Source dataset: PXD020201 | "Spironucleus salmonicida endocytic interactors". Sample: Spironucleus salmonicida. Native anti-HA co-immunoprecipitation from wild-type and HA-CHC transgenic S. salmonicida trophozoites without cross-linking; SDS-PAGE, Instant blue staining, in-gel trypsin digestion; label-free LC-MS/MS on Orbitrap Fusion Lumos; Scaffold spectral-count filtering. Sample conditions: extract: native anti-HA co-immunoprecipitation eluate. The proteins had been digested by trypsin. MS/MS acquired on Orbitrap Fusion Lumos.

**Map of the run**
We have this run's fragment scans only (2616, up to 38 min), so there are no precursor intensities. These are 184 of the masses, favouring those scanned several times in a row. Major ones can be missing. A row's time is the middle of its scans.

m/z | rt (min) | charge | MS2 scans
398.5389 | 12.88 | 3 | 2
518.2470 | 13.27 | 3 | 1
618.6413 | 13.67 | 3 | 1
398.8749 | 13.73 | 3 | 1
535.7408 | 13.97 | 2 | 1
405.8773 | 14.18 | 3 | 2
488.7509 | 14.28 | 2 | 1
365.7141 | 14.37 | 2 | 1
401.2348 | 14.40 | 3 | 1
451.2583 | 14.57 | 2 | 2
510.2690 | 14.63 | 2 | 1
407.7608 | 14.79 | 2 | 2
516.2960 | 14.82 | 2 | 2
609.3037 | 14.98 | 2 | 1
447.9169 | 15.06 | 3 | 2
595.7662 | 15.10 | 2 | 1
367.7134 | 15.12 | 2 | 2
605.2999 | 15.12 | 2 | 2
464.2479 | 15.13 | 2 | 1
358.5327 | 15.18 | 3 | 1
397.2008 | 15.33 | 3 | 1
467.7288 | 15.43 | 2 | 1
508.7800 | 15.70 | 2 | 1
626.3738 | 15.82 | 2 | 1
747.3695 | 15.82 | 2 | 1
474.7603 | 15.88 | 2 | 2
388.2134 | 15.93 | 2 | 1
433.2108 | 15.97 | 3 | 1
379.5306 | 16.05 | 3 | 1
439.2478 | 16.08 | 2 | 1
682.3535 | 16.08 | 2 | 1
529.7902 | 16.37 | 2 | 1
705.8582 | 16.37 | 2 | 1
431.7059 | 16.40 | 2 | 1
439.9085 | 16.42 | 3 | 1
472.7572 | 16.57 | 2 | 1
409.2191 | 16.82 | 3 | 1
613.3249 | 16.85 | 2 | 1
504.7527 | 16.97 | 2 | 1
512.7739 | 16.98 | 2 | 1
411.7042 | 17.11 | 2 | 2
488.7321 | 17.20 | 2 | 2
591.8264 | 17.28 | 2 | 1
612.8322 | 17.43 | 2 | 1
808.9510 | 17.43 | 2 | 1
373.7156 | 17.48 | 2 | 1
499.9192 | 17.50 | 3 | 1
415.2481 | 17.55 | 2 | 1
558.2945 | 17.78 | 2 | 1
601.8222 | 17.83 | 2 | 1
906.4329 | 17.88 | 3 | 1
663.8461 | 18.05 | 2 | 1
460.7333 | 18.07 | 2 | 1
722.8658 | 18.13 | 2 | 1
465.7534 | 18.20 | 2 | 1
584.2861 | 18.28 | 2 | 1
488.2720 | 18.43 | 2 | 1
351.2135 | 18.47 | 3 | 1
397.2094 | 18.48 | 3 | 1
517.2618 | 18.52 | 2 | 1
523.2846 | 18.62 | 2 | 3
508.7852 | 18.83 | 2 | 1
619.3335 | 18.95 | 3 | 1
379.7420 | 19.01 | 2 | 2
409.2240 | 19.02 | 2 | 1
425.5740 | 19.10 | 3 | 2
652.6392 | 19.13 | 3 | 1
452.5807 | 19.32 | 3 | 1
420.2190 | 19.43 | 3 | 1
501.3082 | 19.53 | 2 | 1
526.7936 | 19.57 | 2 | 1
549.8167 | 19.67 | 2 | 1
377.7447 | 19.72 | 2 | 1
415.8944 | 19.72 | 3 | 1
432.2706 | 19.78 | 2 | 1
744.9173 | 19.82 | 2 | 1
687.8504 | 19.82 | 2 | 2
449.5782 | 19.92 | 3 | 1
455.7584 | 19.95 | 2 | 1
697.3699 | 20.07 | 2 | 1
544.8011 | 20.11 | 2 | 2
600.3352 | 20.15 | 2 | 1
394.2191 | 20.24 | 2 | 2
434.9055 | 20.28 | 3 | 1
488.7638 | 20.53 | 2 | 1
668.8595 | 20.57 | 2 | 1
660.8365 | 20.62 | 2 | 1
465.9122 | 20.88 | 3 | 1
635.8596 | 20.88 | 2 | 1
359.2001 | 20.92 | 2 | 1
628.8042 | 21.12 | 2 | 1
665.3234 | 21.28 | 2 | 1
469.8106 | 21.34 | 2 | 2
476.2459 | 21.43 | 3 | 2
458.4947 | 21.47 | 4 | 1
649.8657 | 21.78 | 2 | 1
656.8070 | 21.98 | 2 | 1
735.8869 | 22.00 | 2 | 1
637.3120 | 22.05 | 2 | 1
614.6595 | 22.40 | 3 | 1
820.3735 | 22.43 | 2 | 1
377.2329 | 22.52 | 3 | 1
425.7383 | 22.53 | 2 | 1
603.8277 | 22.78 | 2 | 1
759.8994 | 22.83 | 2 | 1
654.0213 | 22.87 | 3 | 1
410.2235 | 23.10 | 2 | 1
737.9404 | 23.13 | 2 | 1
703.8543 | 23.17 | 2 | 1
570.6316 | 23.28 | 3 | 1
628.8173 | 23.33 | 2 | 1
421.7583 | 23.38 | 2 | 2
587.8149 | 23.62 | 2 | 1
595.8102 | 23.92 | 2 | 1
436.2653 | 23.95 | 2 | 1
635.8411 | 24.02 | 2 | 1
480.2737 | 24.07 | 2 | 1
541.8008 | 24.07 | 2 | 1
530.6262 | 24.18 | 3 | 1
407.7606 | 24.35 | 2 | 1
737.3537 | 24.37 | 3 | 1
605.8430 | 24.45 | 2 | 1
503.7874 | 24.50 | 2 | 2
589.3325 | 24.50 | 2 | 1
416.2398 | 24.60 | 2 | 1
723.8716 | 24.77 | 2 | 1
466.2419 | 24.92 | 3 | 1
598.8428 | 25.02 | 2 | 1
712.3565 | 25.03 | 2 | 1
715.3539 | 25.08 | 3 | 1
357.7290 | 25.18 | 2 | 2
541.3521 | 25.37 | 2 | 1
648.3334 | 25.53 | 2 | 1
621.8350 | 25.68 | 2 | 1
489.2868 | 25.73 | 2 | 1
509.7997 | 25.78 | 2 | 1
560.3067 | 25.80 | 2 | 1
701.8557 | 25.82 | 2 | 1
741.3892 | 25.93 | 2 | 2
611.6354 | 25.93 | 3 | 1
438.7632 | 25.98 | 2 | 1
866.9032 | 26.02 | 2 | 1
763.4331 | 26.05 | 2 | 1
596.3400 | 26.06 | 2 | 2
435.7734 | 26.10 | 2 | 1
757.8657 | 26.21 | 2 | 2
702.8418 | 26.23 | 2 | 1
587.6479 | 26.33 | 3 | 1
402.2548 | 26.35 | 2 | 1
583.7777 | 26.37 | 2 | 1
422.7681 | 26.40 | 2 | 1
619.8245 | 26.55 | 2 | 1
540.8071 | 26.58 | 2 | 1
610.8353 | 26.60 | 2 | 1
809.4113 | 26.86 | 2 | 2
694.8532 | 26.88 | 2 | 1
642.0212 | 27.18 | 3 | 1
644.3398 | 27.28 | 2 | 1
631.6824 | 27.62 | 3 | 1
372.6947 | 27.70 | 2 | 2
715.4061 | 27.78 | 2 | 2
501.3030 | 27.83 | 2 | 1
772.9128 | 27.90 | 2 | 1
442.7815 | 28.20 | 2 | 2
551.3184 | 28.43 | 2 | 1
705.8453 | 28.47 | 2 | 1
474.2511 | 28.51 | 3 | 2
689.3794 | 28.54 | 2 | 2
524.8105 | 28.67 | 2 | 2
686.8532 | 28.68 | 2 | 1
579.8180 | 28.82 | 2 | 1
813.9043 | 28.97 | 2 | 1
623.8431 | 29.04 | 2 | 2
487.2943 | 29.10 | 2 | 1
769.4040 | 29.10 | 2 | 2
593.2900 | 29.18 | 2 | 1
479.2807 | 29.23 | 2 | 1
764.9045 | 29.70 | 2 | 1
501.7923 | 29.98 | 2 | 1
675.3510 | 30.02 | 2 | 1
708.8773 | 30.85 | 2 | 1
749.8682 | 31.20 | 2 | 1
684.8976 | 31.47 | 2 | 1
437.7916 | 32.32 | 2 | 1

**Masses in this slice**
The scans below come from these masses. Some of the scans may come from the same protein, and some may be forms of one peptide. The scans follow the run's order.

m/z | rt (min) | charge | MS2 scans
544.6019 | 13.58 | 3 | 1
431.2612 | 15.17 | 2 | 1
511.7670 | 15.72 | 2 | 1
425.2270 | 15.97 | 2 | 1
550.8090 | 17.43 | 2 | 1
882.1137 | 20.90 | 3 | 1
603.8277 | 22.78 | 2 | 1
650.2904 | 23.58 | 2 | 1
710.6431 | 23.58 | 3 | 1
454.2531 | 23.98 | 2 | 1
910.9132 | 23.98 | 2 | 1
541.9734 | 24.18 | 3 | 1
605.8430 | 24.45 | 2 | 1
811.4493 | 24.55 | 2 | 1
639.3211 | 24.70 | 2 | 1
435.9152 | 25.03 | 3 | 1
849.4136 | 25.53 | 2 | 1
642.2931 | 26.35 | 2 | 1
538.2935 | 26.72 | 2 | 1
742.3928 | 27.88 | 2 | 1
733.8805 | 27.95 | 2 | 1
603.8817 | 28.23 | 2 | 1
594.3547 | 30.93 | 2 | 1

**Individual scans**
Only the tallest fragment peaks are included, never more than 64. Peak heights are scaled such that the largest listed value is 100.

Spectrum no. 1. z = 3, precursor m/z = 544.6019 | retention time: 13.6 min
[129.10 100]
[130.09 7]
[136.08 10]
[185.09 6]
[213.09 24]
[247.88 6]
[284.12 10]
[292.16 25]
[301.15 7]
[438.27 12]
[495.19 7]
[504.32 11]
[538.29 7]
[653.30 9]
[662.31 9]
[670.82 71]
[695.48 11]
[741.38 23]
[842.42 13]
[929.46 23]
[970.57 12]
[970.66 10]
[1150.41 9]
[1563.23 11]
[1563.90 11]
First choice: YKPDAQSTTSDYKK
Probability correct: 0.90
Fragment matches: 129.10 -> y1-H2O; 670.82 -> y12++; 292.16 -> b2; 213.09 -> int. PD; 929.46 -> y8; 741.38 -> y6; 842.42 -> y7; 438.27 -> y3; 284.12 -> int. PDA; 136.08 -> immonium Y; 130.09 -> y1-NH3; 185.09 -> int. PD-CO

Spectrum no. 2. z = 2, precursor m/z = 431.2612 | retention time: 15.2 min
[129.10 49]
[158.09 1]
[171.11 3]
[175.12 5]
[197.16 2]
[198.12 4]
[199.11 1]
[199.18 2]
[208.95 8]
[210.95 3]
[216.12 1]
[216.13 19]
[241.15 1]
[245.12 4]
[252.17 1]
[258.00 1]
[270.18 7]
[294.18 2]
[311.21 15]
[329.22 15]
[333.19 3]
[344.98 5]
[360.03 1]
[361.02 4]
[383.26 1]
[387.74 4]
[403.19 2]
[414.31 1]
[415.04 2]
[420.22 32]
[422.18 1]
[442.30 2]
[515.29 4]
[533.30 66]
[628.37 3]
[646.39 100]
First choice: SKLLSASR
Probability correct: 0.99
Fragment matches: 646.39 -> y6; 533.30 -> y5; 420.22 -> y4; 216.13 -> b2; 311.21 -> b3-H2O; 329.22 -> b3; 175.12 -> y1; 387.74 -> y7++; 515.29 -> y5-H2O; 198.12 -> b2-H2O; 245.12 -> y2-NH3; 333.19 -> y3; 628.37 -> y6-H2O; 403.19 -> y4-NH3; 442.30 -> b4; 158.09 -> y1-NH3; 414.31 -> a4; 199.11 -> b2-NH3

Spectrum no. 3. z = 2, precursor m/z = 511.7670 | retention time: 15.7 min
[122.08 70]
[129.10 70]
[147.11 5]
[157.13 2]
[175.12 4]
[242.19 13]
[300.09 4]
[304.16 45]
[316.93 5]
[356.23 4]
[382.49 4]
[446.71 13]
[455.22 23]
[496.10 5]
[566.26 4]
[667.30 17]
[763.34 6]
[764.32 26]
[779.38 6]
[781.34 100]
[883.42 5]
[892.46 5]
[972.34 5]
First choice: LKNTFDER
Probability correct: 0.99
Fragment matches: 781.34 -> y6; 304.16 -> y2; 764.32 -> y6-NH3; 455.22 -> y7++; 667.30 -> y5; 242.19 -> b2; 446.71 -> y7-NH3++; 763.34 -> y6-H2O; 175.12 -> y1; 566.26 -> y4; 356.23 -> b3

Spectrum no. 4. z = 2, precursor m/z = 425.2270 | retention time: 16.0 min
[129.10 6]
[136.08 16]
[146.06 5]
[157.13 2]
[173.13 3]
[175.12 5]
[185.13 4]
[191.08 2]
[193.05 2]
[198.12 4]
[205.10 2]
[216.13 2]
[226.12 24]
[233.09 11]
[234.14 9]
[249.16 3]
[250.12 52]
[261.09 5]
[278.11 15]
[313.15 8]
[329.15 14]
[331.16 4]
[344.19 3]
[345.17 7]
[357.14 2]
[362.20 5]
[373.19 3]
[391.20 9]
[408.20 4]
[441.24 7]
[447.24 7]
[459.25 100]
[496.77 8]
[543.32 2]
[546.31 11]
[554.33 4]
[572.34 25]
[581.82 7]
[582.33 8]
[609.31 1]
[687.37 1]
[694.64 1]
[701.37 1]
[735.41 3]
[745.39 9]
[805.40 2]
First choice: NYIPQSK
Probability correct: 0.95
Fragment matches: 459.25 -> y4; 250.12 -> a2; 572.34 -> y5; 226.12 -> int. PQ; 136.08 -> immonium Y; 278.11 -> b2; 391.20 -> b3; 234.14 -> y2; 313.15 -> int. PQS; 441.24 -> y4-H2O; 345.17 -> y3-NH3; 129.10 -> y1-H2O; 362.20 -> y3; 261.09 -> b2-NH3; 198.12 -> int. PQ-CO; 554.33 -> y5-H2O; 735.41 -> y6; 344.19 -> y3-H2O; 216.13 -> y2-H2O

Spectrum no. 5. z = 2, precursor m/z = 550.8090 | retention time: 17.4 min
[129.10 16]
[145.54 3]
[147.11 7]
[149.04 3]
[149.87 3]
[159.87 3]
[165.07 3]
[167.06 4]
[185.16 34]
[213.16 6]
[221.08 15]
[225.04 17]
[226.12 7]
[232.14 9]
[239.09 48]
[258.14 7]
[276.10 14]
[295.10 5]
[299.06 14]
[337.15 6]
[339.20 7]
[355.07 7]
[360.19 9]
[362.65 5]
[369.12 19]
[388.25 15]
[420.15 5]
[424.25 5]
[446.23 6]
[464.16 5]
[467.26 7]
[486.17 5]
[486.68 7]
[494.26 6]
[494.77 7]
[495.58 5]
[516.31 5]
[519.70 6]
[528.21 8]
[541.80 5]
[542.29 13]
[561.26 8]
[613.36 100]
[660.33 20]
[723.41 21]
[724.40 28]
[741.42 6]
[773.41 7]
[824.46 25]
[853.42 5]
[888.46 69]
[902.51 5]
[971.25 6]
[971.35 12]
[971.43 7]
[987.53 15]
First choice: IVM(+15.99)QPQLQK
Probability correct: 0.99
Fragment matches: 613.36 -> y5; 888.46 -> y7; 185.16 -> a2; 724.40 -> y6-NH3; 824.46 -> y7-CH4SO; 129.10 -> y1-H2O; 388.25 -> y3; 987.53 -> y8; 276.10 -> int. M(+15.99)Q; 542.29 -> precursor-NH3++; 360.19 -> b3; 258.14 -> y2-NH3; 226.12 -> int. QP; 147.11 -> y1; 467.26 -> int. QPQL; 494.77 -> y8++ M+1; 339.20 -> int. PQL; 213.16 -> b2; 494.26 -> y8++; 741.42 -> y6; 541.80 -> precursor-H2O++; 424.25 -> b4-CH4SO; 516.31 -> y4

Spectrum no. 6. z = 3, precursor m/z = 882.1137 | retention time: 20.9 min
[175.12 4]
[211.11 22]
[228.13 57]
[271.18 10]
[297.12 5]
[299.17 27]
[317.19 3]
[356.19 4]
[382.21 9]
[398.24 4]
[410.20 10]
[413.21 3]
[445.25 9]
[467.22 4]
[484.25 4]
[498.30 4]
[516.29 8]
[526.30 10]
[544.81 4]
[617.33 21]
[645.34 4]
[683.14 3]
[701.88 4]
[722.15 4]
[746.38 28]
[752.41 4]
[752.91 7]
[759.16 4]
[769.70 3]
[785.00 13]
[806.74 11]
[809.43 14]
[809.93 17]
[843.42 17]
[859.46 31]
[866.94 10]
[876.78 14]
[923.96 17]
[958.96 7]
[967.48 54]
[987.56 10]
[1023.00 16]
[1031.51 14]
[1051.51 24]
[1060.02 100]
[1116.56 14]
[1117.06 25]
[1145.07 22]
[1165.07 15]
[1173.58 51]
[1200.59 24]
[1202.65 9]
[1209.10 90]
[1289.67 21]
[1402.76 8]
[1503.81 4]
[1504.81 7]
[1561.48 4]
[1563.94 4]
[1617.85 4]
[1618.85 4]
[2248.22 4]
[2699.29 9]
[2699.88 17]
First choice: VQAGGLGQSNDNTLSNTKLETAQAAR
Probability correct: 0.99
Fragment matches: 1060.02 -> y20++; 1209.10 -> y24++; 228.13 -> b2; 967.48 -> y18++; 1173.58 -> y23++; 859.46 -> y8; 746.38 -> y7; 299.17 -> b3; 1117.06 -> y21++ M+1; 1051.51 -> y20-NH3++; 1200.59 -> y24-NH3++; 211.11 -> b2-NH3; 1145.07 -> y22++; 617.33 -> y6; 1289.67 -> y12; 923.96 -> y17++; 809.93 -> y15++ M+1; 1023.00 -> y19-NH3++; 1165.07 -> y23-NH3++; 809.43 -> y15++; 1116.56 -> y21++; 1031.51 -> y19++; 866.94 -> y16++; 526.30 -> b6; 271.18 -> a3; 987.56 -> y9; 1202.65 -> y11; 445.25 -> y4; 1402.76 -> y13; 516.29 -> y5; 958.96 -> y18-NH3++; 356.19 -> b4; 1618.85 -> y15 M+1; 498.30 -> a6; 752.41 -> y14++; 701.88 -> y13++; 175.12 -> y1; 1503.81 -> y14; 645.34 -> y12++; 1617.85 -> y15; 544.81 -> y10++; 413.21 -> b5; 317.19 -> y3

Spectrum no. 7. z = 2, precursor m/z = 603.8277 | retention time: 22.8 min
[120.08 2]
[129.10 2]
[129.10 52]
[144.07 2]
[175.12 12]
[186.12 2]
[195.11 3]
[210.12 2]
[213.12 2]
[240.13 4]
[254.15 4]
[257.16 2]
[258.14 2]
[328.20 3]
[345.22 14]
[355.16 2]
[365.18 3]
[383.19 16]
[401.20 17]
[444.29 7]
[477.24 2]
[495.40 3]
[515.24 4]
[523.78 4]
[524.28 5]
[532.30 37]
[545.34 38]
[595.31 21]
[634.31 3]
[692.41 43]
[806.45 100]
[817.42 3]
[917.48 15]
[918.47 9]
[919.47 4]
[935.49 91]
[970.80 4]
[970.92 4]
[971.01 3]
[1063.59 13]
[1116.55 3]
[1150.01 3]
First choice: (+42.01)-TKENFTVAVR
Probability correct: 0.99
Fragment matches: 806.45 -> y7; 935.49 -> y8; 692.41 -> y6; 545.34 -> y5; 532.30 -> y9++; 595.31 -> precursor-NH3++; 401.20 -> b3; 383.19 -> b3-H2O; 917.48 -> y8-H2O; 345.22 -> y3; 1063.59 -> y9; 175.12 -> y1; 444.29 -> y4; 524.28 -> y9-NH3++ M+1; 523.78 -> y9-NH3++; 254.15 -> b2-H2O; 240.13 -> int. KE-H2O; 515.24 -> b4; 328.20 -> y3-NH3; 120.08 -> immonium F; 258.14 -> int. KE; 257.16 -> y2-NH3; 144.07 -> b1

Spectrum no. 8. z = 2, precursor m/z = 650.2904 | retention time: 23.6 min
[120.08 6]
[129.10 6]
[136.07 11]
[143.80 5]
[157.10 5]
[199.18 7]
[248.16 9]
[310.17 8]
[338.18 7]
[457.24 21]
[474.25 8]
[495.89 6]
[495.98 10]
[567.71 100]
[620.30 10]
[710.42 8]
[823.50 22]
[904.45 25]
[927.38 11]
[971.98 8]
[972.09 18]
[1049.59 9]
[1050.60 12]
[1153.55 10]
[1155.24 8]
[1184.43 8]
First choice: M(+15.99)TM(+15.99)GNIYFYK
Probability correct: 0.90
Fragment matches: 904.45 -> y7; 457.24 -> y3; 136.07 -> immonium Y; 620.30 -> y4; 310.17 -> y2; 120.08 -> immonium F; 129.10 -> y1-H2O
Likely interfering peptide: TRPEILLPETK/2 at m/z 648.88, with 248.16 -> y2; 474.25 -> y4; 710.42 -> b6; 823.50 -> b7; 1049.59 -> b9

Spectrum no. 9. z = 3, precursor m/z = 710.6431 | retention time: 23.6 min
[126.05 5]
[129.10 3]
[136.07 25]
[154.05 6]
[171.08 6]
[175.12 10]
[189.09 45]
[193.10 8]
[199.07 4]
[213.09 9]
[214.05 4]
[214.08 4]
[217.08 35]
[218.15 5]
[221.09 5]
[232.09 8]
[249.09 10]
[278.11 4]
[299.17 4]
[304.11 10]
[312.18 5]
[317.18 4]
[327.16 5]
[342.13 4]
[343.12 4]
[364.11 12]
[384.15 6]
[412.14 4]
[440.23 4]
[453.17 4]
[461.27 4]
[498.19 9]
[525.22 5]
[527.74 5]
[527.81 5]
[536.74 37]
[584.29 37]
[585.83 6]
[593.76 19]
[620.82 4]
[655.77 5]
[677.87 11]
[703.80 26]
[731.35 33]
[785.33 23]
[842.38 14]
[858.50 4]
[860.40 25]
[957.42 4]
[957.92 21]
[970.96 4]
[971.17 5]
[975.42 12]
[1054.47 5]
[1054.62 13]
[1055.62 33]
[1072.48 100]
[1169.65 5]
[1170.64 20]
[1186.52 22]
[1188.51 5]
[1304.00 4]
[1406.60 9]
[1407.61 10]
First choice: SESGSLYGYNPDEFGSQHR
Probability correct: 0.99
Fragment matches: 1072.48 -> y9; 189.09 -> a2; 536.74 -> y9++; 584.29 -> y5; 217.08 -> b2; 731.35 -> y6; 703.80 -> y12++; 860.40 -> y7; 136.07 -> immonium Y; 785.33 -> y13++; 1186.52 -> y10; 593.76 -> y10++; 842.38 -> y7-H2O; 975.42 -> y8; 175.12 -> y1; 1407.61 -> y12 M+1; 304.11 -> b3; 213.09 -> int. PD; 1406.60 -> y12; 498.19 -> int. YGYN; 193.10 -> int. YG-CO; 232.09 -> int. SGS; 384.15 -> int. YGY; 312.18 -> y2; 221.09 -> int. YG; 527.74 -> y9-H2O++; 1054.47 -> y9-H2O; 214.08 -> int. SGS-H2O; 278.11 -> int. YN; 440.23 -> y3; 342.13 -> int. PDE; 199.07 -> b2-H2O; 343.12 -> b4-H2O; 957.42 -> y17++

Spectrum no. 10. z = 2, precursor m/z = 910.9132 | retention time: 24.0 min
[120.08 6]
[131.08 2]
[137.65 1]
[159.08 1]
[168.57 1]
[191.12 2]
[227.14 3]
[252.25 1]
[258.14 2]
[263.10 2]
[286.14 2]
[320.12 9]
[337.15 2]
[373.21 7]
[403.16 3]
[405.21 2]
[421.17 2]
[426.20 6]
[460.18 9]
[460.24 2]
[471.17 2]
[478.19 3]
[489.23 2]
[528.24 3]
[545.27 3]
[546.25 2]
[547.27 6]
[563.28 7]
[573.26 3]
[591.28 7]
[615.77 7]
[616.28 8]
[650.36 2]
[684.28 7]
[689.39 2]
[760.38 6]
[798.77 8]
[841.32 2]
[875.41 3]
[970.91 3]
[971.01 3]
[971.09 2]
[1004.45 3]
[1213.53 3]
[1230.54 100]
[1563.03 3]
First choice: SAFDGLPEEDNVSSPEK
Probability correct: 0.99
Fragment matches: 1230.54 -> y11; 460.18 -> b5-H2O; 320.12 -> int. FDG; 616.28 -> y11++ M+1; 615.77 -> y11++; 373.21 -> y3; 563.28 -> a6; 591.28 -> b6; 684.28 -> int. PEEDNV; 760.38 -> y7; 547.27 -> y5; 120.08 -> immonium F; 573.26 -> b6-H2O; 875.41 -> y8; 403.16 -> b4-H2O; 1004.45 -> y9; 1213.53 -> y11-NH3; 478.19 -> b5; 471.17 -> int. PEED; 460.24 -> y4; 421.17 -> b4; 263.10 -> int. FD; 131.08 -> a2; 258.14 -> y2-H2O; 286.14 -> int. DGL; 159.08 -> b2

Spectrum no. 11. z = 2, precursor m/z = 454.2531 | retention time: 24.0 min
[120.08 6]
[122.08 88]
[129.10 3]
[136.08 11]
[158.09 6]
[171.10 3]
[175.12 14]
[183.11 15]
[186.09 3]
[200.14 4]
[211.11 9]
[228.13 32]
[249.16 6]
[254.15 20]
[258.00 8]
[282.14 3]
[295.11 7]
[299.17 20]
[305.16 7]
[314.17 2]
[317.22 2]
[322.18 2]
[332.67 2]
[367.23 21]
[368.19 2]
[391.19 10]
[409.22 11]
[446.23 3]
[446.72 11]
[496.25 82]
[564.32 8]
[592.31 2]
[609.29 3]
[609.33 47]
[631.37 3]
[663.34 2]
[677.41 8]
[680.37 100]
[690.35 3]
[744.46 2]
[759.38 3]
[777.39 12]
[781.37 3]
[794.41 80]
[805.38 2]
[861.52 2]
First choice: INALSSFR
Probability correct: 0.99
Fragment matches: 680.37 -> y6; 496.25 -> y4; 794.41 -> y7; 609.33 -> y5; 228.13 -> b2; 299.17 -> b3; 175.12 -> y1; 777.39 -> y7-NH3; 409.22 -> y3; 211.11 -> b2-NH3; 305.16 -> y2-NH3; 120.08 -> immonium F; 158.09 -> y1-NH3; 200.14 -> a2; 186.09 -> int. NA; 282.14 -> b3-NH3; 663.34 -> y6-NH3; 592.31 -> y5-NH3; 322.18 -> y2

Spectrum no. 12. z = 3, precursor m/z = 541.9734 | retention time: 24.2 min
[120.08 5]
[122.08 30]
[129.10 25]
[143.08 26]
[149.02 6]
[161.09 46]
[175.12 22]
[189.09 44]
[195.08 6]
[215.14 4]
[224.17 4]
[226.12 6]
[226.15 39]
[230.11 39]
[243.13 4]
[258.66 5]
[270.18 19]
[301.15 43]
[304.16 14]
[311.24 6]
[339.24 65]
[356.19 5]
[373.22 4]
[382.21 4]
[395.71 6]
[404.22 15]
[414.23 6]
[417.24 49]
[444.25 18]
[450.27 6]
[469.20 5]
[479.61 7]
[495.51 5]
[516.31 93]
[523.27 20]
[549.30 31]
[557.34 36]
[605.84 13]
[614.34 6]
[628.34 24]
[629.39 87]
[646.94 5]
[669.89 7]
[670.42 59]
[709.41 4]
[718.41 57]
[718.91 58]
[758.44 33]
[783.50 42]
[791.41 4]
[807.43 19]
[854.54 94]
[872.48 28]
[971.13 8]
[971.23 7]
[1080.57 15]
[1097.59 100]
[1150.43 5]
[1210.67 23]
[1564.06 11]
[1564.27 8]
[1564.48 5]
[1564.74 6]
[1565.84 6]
First choice: STPKLPQNELVLER
Probability correct: 0.99
Fragment matches: 1097.59 -> y9; 516.31 -> y4; 629.39 -> y5; 339.24 -> int. PKL; 718.91 -> y12++ M+1; 718.41 -> y12++; 417.24 -> y3; 161.09 -> a2; 189.09 -> b2; 226.15 -> int. PK; 758.44 -> y6; 549.30 -> y9++; 872.48 -> y7; 1210.67 -> y10; 175.12 -> y1; 1080.57 -> y9-NH3; 304.16 -> y2; 605.84 -> y10++; 669.89 -> y11++; 414.23 -> b4; 226.12 -> int. PQ; 469.20 -> int. PQNE; 258.66 -> y4++; 709.41 -> y12-H2O++; 215.14 -> int. EL-CO; 243.13 -> int. EL

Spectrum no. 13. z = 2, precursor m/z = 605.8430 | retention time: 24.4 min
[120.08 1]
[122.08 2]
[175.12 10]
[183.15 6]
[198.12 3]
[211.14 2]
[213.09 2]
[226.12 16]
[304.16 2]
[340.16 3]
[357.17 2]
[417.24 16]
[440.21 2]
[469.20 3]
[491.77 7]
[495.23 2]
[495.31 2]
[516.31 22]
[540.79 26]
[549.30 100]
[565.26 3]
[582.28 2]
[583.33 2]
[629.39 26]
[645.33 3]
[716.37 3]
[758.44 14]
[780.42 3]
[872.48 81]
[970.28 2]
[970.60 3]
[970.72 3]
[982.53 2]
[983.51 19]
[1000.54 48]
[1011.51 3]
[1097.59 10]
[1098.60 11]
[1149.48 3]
Relative to scan 12, this peptide measures about 413.23 Da lighter. Shared peaks include that scan's y2, y3, y4, y5, y6, y7, y9 and y9++.
First choice: LPQNELVLER
Probability correct: 0.99
Fragment matches: 549.30 -> y9++; 872.48 -> y7; 1000.54 -> y8; 540.79 -> y9-NH3++; 629.39 -> y5; 516.31 -> y4; 983.51 -> y8-NH3; 226.12 -> int. PQ; 417.24 -> y3; 758.44 -> y6; 1098.60 -> y9 M+1; 1097.59 -> y9; 175.12 -> y1; 491.77 -> y8-H2O++; 183.15 -> a2; 340.16 -> int. PQN; 469.20 -> int. PQNE; 198.12 -> int. PQ-CO; 565.26 -> b5-NH3; 982.53 -> y8-H2O; 304.16 -> y2; 582.28 -> b5; 211.14 -> b2; 357.17 -> int. NEL

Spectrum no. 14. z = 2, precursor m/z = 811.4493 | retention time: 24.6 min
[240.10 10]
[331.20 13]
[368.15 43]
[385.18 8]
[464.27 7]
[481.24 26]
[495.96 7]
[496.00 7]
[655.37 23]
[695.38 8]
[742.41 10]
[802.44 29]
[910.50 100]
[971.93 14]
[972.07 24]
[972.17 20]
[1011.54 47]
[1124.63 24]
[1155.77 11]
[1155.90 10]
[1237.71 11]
First choice: QQQLLTPASPINPSK
Probability correct: 0.99
Fragment matches: 910.50 -> y9; 1011.54 -> y10; 368.15 -> b3-NH3; 802.44 -> precursor-H2O++; 481.24 -> b4-NH3; 1124.63 -> y11; 655.37 -> y6; 331.20 -> y3; 1237.71 -> y12; 742.41 -> y7; 240.10 -> b2-NH3; 385.18 -> b3

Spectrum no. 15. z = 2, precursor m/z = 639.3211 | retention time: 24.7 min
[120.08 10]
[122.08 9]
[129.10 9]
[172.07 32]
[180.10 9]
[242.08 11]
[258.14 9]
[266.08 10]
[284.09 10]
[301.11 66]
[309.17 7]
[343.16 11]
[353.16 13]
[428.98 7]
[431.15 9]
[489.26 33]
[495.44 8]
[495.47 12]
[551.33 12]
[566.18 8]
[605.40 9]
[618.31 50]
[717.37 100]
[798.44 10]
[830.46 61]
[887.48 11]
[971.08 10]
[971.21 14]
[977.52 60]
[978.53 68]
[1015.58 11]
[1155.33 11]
First choice: NGEFLVENVEK
Probability correct: 0.99
Fragment matches: 717.37 -> y6; 978.53 -> y8 M+1; 301.11 -> b3; 830.46 -> y7; 977.52 -> y8; 618.31 -> y5; 489.26 -> y4; 172.07 -> b2; 343.16 -> int. VEN; 120.08 -> immonium F; 284.09 -> b3-NH3; 129.10 -> y1-H2O; 431.15 -> b4-NH3; 258.14 -> y2-H2O

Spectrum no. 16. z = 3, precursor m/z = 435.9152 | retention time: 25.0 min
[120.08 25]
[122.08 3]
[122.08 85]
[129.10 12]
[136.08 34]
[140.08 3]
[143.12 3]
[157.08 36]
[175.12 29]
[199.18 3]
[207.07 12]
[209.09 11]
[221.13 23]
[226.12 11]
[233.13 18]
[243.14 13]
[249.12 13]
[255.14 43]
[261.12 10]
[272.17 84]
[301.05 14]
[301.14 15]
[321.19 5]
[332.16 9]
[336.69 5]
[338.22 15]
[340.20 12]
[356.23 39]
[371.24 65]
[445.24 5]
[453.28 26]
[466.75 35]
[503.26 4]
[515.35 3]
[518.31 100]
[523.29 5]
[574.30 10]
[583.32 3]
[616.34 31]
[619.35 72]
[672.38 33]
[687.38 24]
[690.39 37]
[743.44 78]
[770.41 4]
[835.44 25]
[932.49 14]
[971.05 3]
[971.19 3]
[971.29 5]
First choice: NKIPYATFVPR
Probability correct: 0.99
Fragment matches: 518.31 -> y4; 272.17 -> y2; 619.35 -> y5; 371.24 -> y3; 255.14 -> y2-NH3; 356.23 -> b3; 690.39 -> y6; 466.75 -> y8-H2O++; 136.08 -> immonium Y; 672.38 -> y6-H2O; 616.34 -> b5; 175.12 -> y1; 453.28 -> b4; 120.08 -> immonium F; 835.44 -> y7-H2O; 687.38 -> b6; 221.13 -> int. TF-CO; 233.13 -> int. PY-CO; 338.22 -> b3-H2O; 932.49 -> y8-H2O; 243.14 -> b2; 249.12 -> int. TF; 226.12 -> b2-NH3; 261.12 -> int. PY; 332.16 -> int. PYA; 336.69 -> y6-H2O++; 523.29 -> y9-H2O++; 445.24 -> int. IPYA; 770.41 -> b7-H2O; 122.08 -> b2++

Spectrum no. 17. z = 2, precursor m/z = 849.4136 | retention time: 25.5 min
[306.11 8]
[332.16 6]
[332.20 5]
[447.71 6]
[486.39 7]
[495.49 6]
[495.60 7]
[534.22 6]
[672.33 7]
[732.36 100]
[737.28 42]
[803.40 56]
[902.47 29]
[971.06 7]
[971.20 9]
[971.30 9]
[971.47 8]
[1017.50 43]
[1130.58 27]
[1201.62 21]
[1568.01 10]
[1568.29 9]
First choice: VYSM(+15.99)ALDVAPPEYAR
Probability correct: 0.90
Fragment matches: 732.36 -> y6; 803.40 -> y7; 1017.50 -> y9; 902.47 -> y8; 1130.58 -> y10; 1201.62 -> y11; 306.11 -> int. SM(+15.99)A; 332.16 -> b3-H2O

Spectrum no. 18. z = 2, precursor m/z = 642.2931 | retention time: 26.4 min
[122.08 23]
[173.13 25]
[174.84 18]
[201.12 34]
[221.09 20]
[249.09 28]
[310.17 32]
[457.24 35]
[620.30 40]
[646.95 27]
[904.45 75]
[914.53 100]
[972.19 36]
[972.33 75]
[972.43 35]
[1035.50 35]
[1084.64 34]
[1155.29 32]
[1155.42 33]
Against scan 8, the neutral mass is about 15.99 Da lighter. Recurring here: that scan's y2, y3, y4 and y7.
First choice: M(+15.99)TMGNIYFYK
Probability correct: 0.99
Fragment matches: 904.45 -> y7; 620.30 -> y4; 457.24 -> y3; 1035.50 -> y8; 310.17 -> y2; 249.09 -> b2; 221.09 -> a2

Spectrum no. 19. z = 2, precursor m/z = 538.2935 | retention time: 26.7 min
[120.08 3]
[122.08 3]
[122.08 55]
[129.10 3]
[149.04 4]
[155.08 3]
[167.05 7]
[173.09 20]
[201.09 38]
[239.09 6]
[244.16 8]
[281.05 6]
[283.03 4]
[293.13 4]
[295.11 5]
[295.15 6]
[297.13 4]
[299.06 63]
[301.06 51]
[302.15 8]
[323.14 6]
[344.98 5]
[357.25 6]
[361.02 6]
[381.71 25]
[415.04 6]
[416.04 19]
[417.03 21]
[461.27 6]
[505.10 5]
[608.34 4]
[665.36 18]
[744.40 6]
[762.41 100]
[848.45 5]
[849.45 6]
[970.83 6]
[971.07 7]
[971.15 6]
First choice: AEIPGFLNSK
Probability correct: 0.99
Fragment matches: 762.41 -> y7; 201.09 -> b2; 381.71 -> y7++; 173.09 -> a2; 665.36 -> y6; 302.15 -> int. PGF; 744.40 -> y7-H2O; 461.27 -> y4; 608.34 -> y5; 120.08 -> immonium F; 129.10 -> y1-H2O

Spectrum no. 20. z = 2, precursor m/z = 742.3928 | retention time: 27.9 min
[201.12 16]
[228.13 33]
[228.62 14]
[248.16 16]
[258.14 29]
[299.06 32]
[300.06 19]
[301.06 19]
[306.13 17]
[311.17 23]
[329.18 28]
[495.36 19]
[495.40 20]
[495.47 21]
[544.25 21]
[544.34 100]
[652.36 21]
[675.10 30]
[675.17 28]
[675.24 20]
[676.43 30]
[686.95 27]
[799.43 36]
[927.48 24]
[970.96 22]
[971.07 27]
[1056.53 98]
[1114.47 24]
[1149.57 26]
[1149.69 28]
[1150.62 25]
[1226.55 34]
First choice: INTVEQFYQITK
Probability correct: 0.99
Fragment matches: 1056.53 -> y8; 799.43 -> y6; 228.13 -> b2; 329.18 -> b3; 927.48 -> y7; 311.17 -> b3-H2O; 652.36 -> y5; 248.16 -> y2

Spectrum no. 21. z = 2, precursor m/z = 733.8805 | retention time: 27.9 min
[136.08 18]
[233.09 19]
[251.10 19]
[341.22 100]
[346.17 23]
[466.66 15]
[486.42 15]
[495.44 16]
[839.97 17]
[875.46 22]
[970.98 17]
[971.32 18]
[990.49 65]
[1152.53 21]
First choice: YSLIDGTQFTPPK
Probability correct: 0.90
Fragment matches: 341.22 -> y3; 990.49 -> y9; 346.17 -> b3-H2O; 875.46 -> y8; 251.10 -> b2; 233.09 -> b2-H2O; 136.08 -> immonium Y

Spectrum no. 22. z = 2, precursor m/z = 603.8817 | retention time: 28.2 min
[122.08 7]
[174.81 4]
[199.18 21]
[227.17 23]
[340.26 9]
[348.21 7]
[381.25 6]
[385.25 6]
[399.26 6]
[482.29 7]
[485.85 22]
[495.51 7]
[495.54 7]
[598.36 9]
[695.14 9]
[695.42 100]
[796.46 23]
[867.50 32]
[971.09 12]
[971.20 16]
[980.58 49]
First choice: IIIATPGGVPLR
Probability correct: 0.99
Fragment matches: 695.42 -> y7; 980.58 -> y10; 867.50 -> y9; 227.17 -> b2; 796.46 -> y8; 199.18 -> a2; 598.36 -> y6; 340.26 -> b3; 348.21 -> y7++; 399.26 -> int. IIAT; 385.25 -> y3

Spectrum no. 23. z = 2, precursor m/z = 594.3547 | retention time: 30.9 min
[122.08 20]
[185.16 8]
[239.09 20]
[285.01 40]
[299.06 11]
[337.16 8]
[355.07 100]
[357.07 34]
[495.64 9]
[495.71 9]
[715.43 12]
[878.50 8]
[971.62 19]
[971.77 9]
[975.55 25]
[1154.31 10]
First choice: LVPYNLDIIK
Probability correct: 0.90
Fragment matches: 975.55 -> y8; 715.43 -> y6; 185.16 -> a2; 878.50 -> y7

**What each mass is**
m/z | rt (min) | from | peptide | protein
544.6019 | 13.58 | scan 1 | YKPDAQSTTSDYKK | Spc97 / Spc98 family protein (V6LEW3)
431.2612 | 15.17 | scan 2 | SKLLSASR | Intraflagellar transport protein 88 (V6LRK5)
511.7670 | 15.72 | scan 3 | LKNTFDER | All-trans-retinol 13,14-reductase (A0A9P8LWT6)
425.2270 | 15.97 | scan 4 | NYIPQSK | Spc97 / Spc98 family protein (V6LEW3)
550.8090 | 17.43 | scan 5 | IVM(+15.99)QPQLQK | Uncharacterized protein (V6LH49)
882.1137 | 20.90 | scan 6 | VQAGGLGQSNDNTLSNTKLETAQAAR | Intraflagellar transport protein 88 (V6LRK5)
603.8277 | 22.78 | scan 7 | (+42.01)-TKENFTVAVR | Kinesin-like protein (V6LSM9)
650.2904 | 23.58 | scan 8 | M(+15.99)TM(+15.99)GNIYFYK | Intraflagellar transport protein 88 (V6LRK5)
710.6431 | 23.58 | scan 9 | SESGSLYGYNPDEFGSQHR | All-trans-retinol 13,14-reductase (A0A9P8LWT6)
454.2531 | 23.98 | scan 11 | INALSSFR | Kinesin-like protein (V6LSM9)
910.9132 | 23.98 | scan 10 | SAFDGLPEEDNVSSPEK | Intraflagellar transport protein 88 (V6LRK5)
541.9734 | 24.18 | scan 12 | STPKLPQNELVLER | Spc97 / Spc98 family protein (V6LEW3)
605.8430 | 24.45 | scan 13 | LPQNELVLER | Spc97 / Spc98 family protein (V6LEW3)
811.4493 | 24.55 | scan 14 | QQQLLTPASPINPSK | Spc97 / Spc98 family protein (V6LEW3)
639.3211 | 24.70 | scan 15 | NGEFLVENVEK | Spc97 / Spc98 family protein (V6LEW3)
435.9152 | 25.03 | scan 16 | NKIPYATFVPR | Intraflagellar transport protein 88 (V6LRK5)
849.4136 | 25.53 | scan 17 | VYSM(+15.99)ALDVAPPEYAR | Intraflagellar transport protein 88 (V6LRK5)
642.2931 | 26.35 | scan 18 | M(+15.99)TMGNIYFYK | Intraflagellar transport protein 88 (V6LRK5)
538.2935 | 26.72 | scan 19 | AEIPGFLNSK | Uncharacterized protein (V6LH49)
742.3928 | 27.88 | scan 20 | INTVEQFYQITK | Aminoacyl-histidine dipeptidase (V6LIP5)
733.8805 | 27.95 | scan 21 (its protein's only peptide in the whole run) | YSLIDGTQFTPPK | Uncharacterized protein (V6LIN6) (rests on one peptide)
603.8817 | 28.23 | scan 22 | IIIATPGGVPLR | Uncharacterized protein (V6LH49)
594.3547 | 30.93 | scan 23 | LVPYNLDIIK | Intraflagellar transport protein 88 (V6LRK5)

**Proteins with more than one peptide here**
- Scans 1, 4, 12, 13, 14 and 15: 6 peptides of Spc97 / Spc98 family protein (SS50377_17339, V6LEW3). These scans cover residues 17-30, 47-68, 169-182 and 364-374 of its 776 residues.
- Scans 2, 6, 8, 10, 16, 17, 18 and 23: 7 peptides of Intraflagellar transport protein 88 (SS50377_13051, V6LRK5). These scans cover residues 37-53, 157-166, 175-189, 325-332, 476-486, 655-664 and 757-782 of its 818 residues.
- Scans 3 and 9: 2 peptides of All-trans-retinol 13,14-reductase (SS50377_21296, A0A9P8LWT6). These scans cover residues 324-331 and 471-489 of its 570 residues.
- Scans 5, 19 and 22: 3 peptides of Uncharacterized protein (SS50377_16676, V6LH49). These scans cover residues 141-149, 382-393 and 558-567 of its 779 residues.
- Scans 7 and 11: 2 peptides of Kinesin-like protein (SS50377_12757, V6LSM9). These scans cover residues 2-11 and 597-604 of its 640 residues.